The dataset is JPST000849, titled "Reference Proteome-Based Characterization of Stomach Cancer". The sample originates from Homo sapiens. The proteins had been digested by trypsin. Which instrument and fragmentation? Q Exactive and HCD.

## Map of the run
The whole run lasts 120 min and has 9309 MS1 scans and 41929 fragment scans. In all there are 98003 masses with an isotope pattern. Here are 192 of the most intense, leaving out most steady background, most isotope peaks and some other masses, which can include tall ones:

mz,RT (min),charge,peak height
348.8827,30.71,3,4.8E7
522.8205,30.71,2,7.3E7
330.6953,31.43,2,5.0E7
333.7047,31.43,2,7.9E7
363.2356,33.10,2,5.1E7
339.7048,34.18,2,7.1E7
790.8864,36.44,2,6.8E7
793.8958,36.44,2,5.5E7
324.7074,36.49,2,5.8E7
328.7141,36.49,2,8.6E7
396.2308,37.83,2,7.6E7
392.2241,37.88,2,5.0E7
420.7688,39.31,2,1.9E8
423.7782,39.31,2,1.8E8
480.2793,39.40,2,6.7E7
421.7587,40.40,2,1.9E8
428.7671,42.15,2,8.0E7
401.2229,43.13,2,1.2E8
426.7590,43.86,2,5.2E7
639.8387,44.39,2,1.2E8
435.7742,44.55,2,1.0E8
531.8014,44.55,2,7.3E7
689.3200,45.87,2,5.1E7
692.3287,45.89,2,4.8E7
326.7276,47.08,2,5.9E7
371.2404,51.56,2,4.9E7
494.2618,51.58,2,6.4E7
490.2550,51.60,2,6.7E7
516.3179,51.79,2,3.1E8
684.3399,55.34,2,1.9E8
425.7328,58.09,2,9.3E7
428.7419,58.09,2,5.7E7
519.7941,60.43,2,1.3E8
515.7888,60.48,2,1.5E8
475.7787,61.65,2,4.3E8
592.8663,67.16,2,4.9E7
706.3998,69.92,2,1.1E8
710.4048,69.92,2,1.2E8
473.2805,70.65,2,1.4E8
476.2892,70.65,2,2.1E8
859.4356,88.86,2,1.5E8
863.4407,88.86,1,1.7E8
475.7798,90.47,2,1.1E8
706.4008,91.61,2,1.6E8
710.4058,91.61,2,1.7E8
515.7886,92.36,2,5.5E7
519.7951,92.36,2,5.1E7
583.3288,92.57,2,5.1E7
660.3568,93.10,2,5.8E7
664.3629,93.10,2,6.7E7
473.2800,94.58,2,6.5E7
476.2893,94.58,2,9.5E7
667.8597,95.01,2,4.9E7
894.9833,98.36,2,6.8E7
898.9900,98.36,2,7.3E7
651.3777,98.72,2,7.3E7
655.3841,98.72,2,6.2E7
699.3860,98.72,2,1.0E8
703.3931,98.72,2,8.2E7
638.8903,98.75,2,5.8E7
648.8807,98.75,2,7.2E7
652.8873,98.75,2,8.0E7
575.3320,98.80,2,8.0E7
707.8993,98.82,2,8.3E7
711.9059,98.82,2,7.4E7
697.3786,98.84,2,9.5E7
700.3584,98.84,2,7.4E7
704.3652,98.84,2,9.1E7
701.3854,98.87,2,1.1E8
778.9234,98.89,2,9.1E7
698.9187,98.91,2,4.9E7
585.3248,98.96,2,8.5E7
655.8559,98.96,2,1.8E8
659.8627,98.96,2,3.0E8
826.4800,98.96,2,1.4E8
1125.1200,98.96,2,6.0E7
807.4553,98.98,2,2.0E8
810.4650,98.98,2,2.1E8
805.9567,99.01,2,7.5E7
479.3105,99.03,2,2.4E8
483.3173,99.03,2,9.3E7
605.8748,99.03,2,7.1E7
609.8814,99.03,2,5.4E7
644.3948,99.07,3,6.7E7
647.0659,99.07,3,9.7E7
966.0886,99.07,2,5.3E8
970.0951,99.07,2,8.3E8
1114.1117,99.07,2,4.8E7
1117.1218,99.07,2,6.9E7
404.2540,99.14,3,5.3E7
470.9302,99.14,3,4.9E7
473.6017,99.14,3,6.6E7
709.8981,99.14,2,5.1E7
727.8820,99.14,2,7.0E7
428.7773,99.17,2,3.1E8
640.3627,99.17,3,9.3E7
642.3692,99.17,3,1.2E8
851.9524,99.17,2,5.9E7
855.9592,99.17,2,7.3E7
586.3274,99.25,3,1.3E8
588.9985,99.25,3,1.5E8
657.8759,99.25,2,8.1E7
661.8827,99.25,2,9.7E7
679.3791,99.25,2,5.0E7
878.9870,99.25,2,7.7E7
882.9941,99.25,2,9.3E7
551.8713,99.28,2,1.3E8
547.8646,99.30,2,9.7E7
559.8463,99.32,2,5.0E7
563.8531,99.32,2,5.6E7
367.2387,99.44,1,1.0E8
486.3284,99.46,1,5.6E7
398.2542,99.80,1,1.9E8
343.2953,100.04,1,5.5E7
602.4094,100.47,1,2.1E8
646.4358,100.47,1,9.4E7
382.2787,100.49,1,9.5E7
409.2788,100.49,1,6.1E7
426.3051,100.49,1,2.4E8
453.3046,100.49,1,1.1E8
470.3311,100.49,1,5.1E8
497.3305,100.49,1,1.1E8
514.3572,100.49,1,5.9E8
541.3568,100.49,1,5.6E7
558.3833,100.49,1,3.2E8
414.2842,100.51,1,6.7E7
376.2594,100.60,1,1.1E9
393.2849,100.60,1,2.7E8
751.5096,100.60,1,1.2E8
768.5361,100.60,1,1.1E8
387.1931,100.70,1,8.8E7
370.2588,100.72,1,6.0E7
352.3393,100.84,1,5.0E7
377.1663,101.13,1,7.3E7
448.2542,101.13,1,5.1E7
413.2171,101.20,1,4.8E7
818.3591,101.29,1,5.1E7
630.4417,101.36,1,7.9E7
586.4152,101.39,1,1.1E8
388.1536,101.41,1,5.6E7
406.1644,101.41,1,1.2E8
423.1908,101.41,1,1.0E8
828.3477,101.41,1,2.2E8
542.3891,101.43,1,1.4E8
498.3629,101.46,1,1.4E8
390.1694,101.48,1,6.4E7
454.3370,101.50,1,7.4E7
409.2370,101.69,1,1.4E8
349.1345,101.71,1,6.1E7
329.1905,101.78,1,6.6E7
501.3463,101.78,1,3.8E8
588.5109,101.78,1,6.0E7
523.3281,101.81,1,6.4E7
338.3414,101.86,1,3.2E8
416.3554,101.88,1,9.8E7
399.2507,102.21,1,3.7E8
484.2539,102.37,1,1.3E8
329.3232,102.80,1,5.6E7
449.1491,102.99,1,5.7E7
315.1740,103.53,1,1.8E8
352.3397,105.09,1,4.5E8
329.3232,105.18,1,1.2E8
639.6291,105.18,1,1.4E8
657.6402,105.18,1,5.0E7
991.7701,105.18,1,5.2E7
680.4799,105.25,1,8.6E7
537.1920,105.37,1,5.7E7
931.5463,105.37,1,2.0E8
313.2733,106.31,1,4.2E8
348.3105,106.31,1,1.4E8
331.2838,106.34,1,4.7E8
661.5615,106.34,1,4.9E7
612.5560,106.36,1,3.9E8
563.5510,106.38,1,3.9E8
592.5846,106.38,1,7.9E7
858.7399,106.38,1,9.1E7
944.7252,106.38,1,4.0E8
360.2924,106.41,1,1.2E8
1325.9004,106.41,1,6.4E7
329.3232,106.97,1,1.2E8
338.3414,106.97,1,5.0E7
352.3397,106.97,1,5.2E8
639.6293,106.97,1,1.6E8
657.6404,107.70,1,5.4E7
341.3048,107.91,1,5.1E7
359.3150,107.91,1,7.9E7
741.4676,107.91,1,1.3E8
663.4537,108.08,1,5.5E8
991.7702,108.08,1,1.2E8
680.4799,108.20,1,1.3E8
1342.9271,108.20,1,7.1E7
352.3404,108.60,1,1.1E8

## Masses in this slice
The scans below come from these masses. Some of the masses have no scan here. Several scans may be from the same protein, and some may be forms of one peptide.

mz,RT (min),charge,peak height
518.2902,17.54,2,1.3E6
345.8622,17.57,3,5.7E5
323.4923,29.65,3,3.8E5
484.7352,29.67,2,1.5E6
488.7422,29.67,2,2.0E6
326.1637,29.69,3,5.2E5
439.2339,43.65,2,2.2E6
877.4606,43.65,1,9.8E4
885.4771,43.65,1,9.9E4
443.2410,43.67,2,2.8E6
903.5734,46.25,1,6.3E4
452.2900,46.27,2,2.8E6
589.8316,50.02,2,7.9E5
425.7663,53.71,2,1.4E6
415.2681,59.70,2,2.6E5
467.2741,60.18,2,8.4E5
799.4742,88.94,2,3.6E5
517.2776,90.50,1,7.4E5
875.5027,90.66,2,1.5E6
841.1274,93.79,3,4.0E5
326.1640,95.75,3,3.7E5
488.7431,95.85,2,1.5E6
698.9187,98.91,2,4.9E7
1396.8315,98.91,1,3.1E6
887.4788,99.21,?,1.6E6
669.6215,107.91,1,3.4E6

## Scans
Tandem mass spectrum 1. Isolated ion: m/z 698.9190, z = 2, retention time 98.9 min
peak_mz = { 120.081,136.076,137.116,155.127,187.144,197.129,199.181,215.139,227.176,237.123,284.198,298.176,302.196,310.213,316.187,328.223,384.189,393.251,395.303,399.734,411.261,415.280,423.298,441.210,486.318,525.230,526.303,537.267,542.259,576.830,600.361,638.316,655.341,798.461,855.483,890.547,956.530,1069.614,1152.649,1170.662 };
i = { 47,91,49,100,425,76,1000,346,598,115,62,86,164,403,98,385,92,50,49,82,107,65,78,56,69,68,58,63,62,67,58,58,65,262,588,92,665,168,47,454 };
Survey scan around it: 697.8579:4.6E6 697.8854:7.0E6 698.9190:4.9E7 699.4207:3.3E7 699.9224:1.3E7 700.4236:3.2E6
Call: IITLTGPTNAIFK(+8.01)
Confidence: near certain
Ions assigned:
a2	199.18
y9	956.53
b2	227.18
y8	855.48
y11	1170.66
internal-IT-28	187.14
b3-18	310.21
b3	328.22
internal-IT	215.14
y7	798.46
y10	1069.61
y2	302.20
y1	155.13
internal-TLT	316.19
internal-PTNA	384.19
internal-TLT-18	298.18
y7^2+	399.73
b4-18	423.30
internal-IT-18	197.13
y4	486.32
y11-18^2+	576.83
y3	415.28
y5	600.36
y10-18^2+	526.30
y1-18	137.12
imm(F)	120.08
y11-18	1152.65

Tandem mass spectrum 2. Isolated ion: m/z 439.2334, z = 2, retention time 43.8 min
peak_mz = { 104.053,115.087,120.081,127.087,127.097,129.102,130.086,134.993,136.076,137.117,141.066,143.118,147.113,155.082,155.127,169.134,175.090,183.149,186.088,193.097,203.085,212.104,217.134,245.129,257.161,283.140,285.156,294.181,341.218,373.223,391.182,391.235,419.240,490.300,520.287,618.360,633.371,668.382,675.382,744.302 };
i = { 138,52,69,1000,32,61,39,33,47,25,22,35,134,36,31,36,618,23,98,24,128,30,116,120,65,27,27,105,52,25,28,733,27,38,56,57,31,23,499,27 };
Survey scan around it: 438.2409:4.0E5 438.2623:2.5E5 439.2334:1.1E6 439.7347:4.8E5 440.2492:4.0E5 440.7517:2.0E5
Call: AMGGAVPFK
Confidence: near certain
Ions assigned:
y3	391.24
a2	175.09
y7	675.38
imm(M)	104.05
y1	147.11
b2	203.09
internal-PF	245.13
internal-PF-28	217.13
y2	294.18
internal-GGA	186.09
imm(F)	120.08
y1-18	129.10
y6	618.36
y1-17	130.09
y4	490.30
internal-GGAV	285.16
y3-18	373.22

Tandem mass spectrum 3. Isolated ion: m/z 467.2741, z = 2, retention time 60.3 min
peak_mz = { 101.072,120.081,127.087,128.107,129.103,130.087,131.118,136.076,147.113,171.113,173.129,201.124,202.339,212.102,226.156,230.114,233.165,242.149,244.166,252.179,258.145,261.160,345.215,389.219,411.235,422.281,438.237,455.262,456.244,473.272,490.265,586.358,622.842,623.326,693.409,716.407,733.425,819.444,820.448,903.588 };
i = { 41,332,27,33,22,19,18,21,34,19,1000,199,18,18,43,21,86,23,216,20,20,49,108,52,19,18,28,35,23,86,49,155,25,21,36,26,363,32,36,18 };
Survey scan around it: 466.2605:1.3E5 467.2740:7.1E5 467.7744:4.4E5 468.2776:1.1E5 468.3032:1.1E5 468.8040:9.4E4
Call: SLFLQTPK
Confidence: near certain
Ions assigned:
a2	173.13
y6	733.43
imm(F)	120.08
y2	244.17
b2	201.12
y5	586.36
y3	345.22
y4	473.27
internal-LF-28	233.17
internal-FLQ	389.22
internal-FLQT	490.27
internal-LF	261.16
y2-18	226.16
imm(Q)	101.07
y4-18	455.26
y1	147.11
y4-17	456.24
internal-LQ	242.15
y1-18	129.10
internal-QT	230.11
y1-17	130.09
internal-QT-18	212.10

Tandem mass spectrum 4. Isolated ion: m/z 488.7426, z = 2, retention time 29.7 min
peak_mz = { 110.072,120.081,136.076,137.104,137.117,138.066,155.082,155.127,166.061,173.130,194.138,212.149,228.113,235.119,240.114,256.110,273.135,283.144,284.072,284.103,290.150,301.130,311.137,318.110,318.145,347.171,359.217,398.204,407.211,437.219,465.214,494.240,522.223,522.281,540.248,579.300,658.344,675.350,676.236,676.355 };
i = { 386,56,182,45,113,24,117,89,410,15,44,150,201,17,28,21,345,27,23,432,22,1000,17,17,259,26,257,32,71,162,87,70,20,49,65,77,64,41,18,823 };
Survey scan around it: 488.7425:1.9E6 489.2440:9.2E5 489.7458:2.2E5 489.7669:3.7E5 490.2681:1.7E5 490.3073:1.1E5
Call: YHPGYFGK(+8.01)
Confidence: near certain
Ions assigned:
b2	301.13
y6	676.36
imm(H)	110.07
a2	273.14
internal-PGY	318.15
y3	359.22
imm(Y)	136.08
y2	212.15
internal-PG	155.08
y1-18	137.12
y1	155.13
internal-PGYF	465.21
y5	579.30
y7^2+	407.21
imm(F)	120.08
y4	522.28
y2-18	194.14
internal-YF-28	283.14
internal-HP	235.12
internal-YF	311.14

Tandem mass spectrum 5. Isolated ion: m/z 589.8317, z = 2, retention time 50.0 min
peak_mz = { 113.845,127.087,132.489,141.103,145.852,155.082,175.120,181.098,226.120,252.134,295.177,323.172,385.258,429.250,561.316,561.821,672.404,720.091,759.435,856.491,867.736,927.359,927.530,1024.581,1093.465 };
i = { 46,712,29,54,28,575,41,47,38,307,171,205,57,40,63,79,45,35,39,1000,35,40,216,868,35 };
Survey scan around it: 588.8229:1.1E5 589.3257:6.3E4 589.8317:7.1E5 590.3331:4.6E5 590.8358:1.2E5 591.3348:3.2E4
Call: GPPAPSSSLPIR
Confidence: near certain
Ions assigned:
y8	856.49
y10	1024.58
a2	127.09
b2	155.08
b3	252.13
y9	927.53
b4	323.17
a4	295.18
y11^2+ isotope	561.82
y11^2+	561.32
y3	385.26
y6	672.40
y1	175.12
y7	759.44

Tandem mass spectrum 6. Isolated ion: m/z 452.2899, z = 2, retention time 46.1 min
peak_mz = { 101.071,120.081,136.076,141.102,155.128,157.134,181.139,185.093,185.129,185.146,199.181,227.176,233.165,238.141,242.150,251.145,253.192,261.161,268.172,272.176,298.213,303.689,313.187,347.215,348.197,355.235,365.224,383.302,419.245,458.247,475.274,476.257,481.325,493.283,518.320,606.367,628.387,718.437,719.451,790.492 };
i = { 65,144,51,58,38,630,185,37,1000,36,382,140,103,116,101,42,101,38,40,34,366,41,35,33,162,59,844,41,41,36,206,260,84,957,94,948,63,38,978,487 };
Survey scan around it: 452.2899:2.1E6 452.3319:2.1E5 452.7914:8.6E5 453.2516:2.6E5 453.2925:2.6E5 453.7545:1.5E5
Call: LALIQPSR(+6.02)
Confidence: near certain
Ions assigned:
b2	185.13
y6	719.45
y4	493.28
y5	606.37
y3	365.22
a2	157.13
y7	790.49
internal-LI-28	199.18
b3	298.21
y4-17	476.26
y4-18	475.27
y1	181.14
y3-17	348.20
internal-LI	227.18
y4-18^2+	238.14
internal-IQ	242.15
imm(Q)	101.07
internal-LIQ	355.24
y2-17	251.15
y5^2+	303.69
y2	268.17
internal-PS	185.09
y3-18	347.22

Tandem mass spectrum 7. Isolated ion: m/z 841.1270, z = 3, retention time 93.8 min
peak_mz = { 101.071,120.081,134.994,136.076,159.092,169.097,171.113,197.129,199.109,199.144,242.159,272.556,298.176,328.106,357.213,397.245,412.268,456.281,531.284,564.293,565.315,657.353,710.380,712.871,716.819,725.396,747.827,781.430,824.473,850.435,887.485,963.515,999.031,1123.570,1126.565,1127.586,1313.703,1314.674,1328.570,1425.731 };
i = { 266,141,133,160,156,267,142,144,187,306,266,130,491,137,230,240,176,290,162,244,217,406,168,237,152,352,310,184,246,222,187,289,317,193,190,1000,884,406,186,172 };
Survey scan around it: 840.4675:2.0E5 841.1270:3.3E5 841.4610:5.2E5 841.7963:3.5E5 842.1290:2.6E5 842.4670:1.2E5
Call: TPVVQNAASIVQPSPAHVGQQGLSK(+8.01)
Confidence: near certain
Ions assigned:
y13	1313.70
b3	298.18
y13^2+	657.35
y7	725.40
y20^2+	999.03
internal-VV	199.14
b10-18	963.52
internal-PA	169.10
y2	242.16
imm(Q)	101.07
y8	824.47
b4	397.25
y14-17^2+	712.87
b9-18	850.44
y11^2+	565.32
b2	199.11
b8	781.43
y4	412.27
b7	710.38
internal-PV	197.13
a2	171.11

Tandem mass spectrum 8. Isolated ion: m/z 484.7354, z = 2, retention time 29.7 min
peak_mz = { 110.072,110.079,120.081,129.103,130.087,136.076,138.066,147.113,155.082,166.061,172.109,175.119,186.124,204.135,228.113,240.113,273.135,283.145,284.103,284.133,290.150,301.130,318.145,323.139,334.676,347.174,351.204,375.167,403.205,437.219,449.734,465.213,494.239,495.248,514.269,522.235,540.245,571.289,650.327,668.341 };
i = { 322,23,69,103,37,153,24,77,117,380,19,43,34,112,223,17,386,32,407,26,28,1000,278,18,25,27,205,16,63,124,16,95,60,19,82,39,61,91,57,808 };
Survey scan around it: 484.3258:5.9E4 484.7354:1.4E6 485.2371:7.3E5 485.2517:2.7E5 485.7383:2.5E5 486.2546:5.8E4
Compared with scan 4, this peptide measures about 8.01 Da lighter. Shared peaks include scan 4's b2. Moved by the same mass: that scan's y1 to 147.11, y2 to 204.14, y3 to 351.20, y4 to 514.27, y5 to 571.29.
Call: YHPGYFGK
Confidence: near certain
Ions assigned:
b2	301.13
y6	668.34
a2	273.14
imm(H)	110.07
internal-PGY	318.15
y3	351.20
imm(Y)	136.08
internal-PG	155.08
y2	204.14
y1-18	129.10
internal-PGYF	465.21
y5	571.29
y4	514.27
y1	147.11
imm(F)	120.08
y7^2+	403.21
internal-PGYFG	522.24
y1-17	130.09
y2-18	186.12
y6^2+	334.68

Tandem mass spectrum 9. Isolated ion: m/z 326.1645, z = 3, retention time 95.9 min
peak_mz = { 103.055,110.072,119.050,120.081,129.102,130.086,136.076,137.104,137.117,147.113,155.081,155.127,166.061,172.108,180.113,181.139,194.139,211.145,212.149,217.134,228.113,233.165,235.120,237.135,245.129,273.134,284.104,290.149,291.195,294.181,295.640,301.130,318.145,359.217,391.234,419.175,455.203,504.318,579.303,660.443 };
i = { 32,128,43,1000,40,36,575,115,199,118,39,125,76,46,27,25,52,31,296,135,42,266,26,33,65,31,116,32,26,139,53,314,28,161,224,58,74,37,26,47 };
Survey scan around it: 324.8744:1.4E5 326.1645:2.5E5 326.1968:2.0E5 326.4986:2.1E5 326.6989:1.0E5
The same neutral mass as scan 4, in a different charge state, but 66 min later. The peaks in common include scan 4's b2, y1, y2, y3 and y5.
Call: YHPGYFGK(+8.01)
Confidence: near certain
Ions assigned:
imm(F)	120.08
imm(Y)	136.08
b2	301.13
y2	212.15
y1-18	137.12
y3	359.22
imm(H)	110.07
y1	155.13
b4	455.20
y2-18	194.14
internal-PG	155.08
a2	273.13
internal-PGY	318.15
y3^2+	180.11
internal-HP	235.12
y5	579.30

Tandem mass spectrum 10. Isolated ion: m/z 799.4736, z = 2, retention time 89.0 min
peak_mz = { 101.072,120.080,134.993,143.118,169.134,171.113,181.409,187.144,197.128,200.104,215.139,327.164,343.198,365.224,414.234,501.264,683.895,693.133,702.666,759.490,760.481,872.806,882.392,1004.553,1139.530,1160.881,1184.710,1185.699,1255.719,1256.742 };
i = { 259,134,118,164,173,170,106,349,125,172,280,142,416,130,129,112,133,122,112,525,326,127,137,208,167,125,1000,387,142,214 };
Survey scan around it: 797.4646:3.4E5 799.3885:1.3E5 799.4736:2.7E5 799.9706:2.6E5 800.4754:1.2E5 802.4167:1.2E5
Call: TIQAPTQVPVVVSPR(+6.02)
Confidence: very likely
Ions assigned:
y11	1184.71
y7	759.49
b3	343.20
a2	187.14
b2	215.14
imm(Q)	101.07
internal-QA	200.10
internal-PTQ	327.16
y13-17^2+	683.90
y3	365.22
b4	414.23
b2-18	197.13

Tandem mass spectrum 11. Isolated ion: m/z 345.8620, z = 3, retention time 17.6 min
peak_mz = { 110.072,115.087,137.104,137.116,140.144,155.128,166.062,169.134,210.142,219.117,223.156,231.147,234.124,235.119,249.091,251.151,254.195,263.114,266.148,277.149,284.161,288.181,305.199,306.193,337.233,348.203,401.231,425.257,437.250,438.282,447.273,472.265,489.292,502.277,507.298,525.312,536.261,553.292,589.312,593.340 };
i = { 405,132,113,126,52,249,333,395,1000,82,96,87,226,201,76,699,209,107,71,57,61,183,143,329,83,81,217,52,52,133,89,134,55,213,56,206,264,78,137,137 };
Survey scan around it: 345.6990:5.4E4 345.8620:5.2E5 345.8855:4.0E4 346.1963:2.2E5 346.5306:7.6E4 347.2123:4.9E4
Call: IHPVSTM(+15.99)VK(+8.01)
Confidence: near certain
Ions assigned:
b2	251.15
imm(H)	110.07
y1	155.13
y3	401.23
y4	502.28
y2	254.20
y5-64	525.31
y5	589.31
y4-64	438.28
y1-18	137.12
a2	223.16
b4	447.27
y3-64	337.23
b3	348.20
internal-PVS-18	266.15
internal-PVS	284.16

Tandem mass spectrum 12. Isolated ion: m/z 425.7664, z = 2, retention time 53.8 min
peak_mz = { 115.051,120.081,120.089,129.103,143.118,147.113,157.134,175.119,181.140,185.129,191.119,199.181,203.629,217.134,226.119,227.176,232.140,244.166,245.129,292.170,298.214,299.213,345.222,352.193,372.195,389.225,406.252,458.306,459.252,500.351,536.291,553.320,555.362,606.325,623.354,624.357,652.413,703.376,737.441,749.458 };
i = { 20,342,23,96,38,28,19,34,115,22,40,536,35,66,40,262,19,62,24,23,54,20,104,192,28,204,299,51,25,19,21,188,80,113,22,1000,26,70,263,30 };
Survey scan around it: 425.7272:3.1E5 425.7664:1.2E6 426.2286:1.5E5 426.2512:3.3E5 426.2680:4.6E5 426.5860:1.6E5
Call: ILAFPQR(+6.02)
Confidence: near certain
Ions assigned:
y5	624.36
a2	199.18
imm(F)	120.08
y3	406.25
y6	737.44
b2	227.18
y3-17	389.23
y4	553.32
y1	181.14
internal-FP-28	217.13
b3	298.21
internal-PQ	226.12
internal-FP	245.13
y2-17	292.17
internal-LA	185.13
y4-17	536.29
internal-LA-28	157.13

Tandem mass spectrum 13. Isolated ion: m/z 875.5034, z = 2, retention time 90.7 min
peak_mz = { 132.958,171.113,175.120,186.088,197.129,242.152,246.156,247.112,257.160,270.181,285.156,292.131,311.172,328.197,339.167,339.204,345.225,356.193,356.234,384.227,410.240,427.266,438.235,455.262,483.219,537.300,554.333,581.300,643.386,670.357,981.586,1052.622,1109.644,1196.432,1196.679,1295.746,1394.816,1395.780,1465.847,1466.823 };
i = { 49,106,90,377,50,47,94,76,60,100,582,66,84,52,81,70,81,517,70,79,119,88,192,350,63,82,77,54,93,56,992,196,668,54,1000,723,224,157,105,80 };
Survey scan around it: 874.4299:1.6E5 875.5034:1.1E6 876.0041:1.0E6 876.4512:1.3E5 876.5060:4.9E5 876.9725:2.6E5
Call: ANVAVVSGAPLQGQLVAR
Confidence: near certain
Ions assigned:
y12	1196.68
y9	981.59
y13	1295.75
y11	1109.64
b3	285.16
b4	356.19
b2	186.09
b5	455.26
y14	1394.82
y10	1052.62
b5-17	438.24
internal-APLQ	410.24
internal-VA	171.11
y15	1465.85
internal-VAV	270.18
y2	246.16
y6	643.39
y1	175.12
a5	427.27
b6-17	537.30
y3	345.23
b4-17	339.17
internal-NVAV	384.23
b6	554.33
internal-PLQ	339.20
a3	257.16
y3-17	328.20
internal-LQ	242.15

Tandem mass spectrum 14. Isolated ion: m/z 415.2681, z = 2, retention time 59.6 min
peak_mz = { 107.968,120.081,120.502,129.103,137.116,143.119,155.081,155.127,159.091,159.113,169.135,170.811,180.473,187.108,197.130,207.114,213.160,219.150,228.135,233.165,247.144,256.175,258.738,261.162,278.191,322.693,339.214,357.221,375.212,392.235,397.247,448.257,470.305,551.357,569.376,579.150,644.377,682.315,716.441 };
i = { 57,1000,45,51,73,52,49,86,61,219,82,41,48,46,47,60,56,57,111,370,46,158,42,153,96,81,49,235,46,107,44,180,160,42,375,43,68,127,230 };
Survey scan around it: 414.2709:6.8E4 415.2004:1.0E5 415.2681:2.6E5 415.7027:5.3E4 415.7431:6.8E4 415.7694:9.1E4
Call: LFVLTTK(+8.01)
Confidence: near certain
Ions assigned:
imm(F)	120.08
y5	569.38
a2	233.17
y3	357.22
y6	716.44
y4	470.31
y2	256.18
b2	261.16
y1	155.13
y1-18	137.12
internal-FV-28	219.15
internal-VL	213.16
y3-18	339.21
internal-FV	247.14
y5-18	551.36

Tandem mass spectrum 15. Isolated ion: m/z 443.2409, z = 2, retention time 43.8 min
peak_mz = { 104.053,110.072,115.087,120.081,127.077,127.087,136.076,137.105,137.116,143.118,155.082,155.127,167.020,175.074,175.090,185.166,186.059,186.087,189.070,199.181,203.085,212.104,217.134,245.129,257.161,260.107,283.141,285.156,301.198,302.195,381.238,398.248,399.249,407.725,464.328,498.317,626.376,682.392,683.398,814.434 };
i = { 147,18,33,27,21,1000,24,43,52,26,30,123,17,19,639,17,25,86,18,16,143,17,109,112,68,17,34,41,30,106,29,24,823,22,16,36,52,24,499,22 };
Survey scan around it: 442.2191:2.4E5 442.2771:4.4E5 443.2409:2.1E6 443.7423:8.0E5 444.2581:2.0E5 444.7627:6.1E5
Relative to scan 2, the neutral mass is about 8.01 Da heavier. Shared peaks include that scan's b2. Shifted by that mass: scan 2's y1 to 155.13, y2 to 302.20, y3 to 399.25, y4 to 498.32, y6 to 626.38.
Call: AMGGAVPFK(+8.01)
Confidence: near certain
Ions assigned:
y3	399.25
a2	175.09
y7	683.40
imm(M)	104.05
b2	203.09
y1	155.13
internal-PF	245.13
internal-PF-28	217.13
y2	302.20
internal-GGA	186.09
y6	626.38
y1-18	137.12
internal-GGAV	285.16
y4	498.32
y3-18	381.24
imm(F)	120.08
y8	814.43
y8^2+	407.73
internal-MG	189.07
b3	260.11

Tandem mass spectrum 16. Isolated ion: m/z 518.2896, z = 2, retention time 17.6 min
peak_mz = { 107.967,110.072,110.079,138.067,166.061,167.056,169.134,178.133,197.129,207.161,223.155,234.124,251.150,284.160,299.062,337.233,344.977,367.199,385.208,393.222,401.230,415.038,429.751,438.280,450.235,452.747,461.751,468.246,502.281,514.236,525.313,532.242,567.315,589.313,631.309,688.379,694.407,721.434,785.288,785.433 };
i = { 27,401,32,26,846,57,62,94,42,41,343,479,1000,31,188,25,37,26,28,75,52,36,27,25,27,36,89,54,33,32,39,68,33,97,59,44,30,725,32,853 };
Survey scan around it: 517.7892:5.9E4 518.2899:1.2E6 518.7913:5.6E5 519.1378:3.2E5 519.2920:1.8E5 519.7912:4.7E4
The same neutral mass as scan 11, at another charge and at about the same time. Recurring here: that scan's b2, y3, y4 and y5.
Call: IHPVSTM(+15.99)VK(+8.01)
Confidence: near certain
Ions assigned:
b2	251.15
y7	785.43
y7-64	721.43
imm(H)	110.07
a2	223.16
y5	589.31
y8^2+	461.75
y7^2+	393.22
internal-PVSTM(+15.99)	532.24
internal-PV-28	169.13
y3	401.23
y6	688.38
internal-PV	197.13
y5-64	525.31
y8-18^2+	452.75
y4	502.28
internal-PVS	284.16
internal-PVST	385.21
y8-64^2+	429.75
y4-64	438.28
y3-64	337.23

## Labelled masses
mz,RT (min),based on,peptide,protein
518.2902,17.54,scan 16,IHPVSTM(+15.99)VK(+8.01),LDHB
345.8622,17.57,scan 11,IHPVSTM(+15.99)VK(+8.01),LDHB
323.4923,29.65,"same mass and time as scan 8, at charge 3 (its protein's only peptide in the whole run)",YHPGYFGK,RPL27A (rests on one peptide)
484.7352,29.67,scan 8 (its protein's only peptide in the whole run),YHPGYFGK,RPL27A (rests on one peptide)
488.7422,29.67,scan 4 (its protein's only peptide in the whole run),YHPGYFGK(+8.01),RPL27A (rests on one peptide)
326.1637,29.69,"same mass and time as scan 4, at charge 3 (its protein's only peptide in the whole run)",YHPGYFGK(+8.01),RPL27A (rests on one peptide)
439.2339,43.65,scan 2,AMGGAVPFK,PSPH
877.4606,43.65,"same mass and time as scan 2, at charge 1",AMGGAVPFK,PSPH
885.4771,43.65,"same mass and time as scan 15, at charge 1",AMGGAVPFK(+8.01),PSPH
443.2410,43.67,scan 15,AMGGAVPFK(+8.01),PSPH
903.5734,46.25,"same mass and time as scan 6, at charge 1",LALIQPSR(+6.02),PSPH
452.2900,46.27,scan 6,LALIQPSR(+6.02),PSPH
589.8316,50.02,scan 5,GPPAPSSSLPIR,CTDP1
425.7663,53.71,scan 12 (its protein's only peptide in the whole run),ILAFPQR(+6.02),ABHD11 (rests on one peptide)
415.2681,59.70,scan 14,LFVLTTK(+8.01),NUDCD1
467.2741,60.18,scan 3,SLFLQTPK,LDHB
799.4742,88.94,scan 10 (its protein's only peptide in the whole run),TIQAPTQVPVVVSPR(+6.02),ELF1 (rests on one peptide)
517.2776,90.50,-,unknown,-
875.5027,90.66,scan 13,ANVAVVSGAPLQGQLVAR,SDCBP
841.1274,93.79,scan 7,TPVVQNAASIVQPSPAHVGQQGLSK(+8.01),GATAD2B
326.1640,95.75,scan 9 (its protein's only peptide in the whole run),YHPGYFGK(+8.01),RPL27A (rests on one peptide)
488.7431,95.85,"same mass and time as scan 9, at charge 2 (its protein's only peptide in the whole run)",YHPGYFGK(+8.01),RPL27A (rests on one peptide)
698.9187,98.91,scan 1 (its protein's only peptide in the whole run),IITLTGPTNAIFK(+8.01),PCBP1 (rests on one peptide)
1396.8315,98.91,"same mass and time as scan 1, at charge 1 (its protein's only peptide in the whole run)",IITLTGPTNAIFK(+8.01),PCBP1 (rests on one peptide)
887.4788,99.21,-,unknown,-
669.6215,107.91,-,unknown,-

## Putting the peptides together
- Scans 2, 6 and 15: 2 peptides of Phosphoserine phosphatase (PSPH, P78330). These scans cover residues 51-59 and 66-73 of its 225 residues.
- Scans 3, 11 and 16: 2 peptides of L-lactate dehydrogenase B chain (LDHB, P07195). These scans cover residues 70-77 and 271-279 of its 334 residues.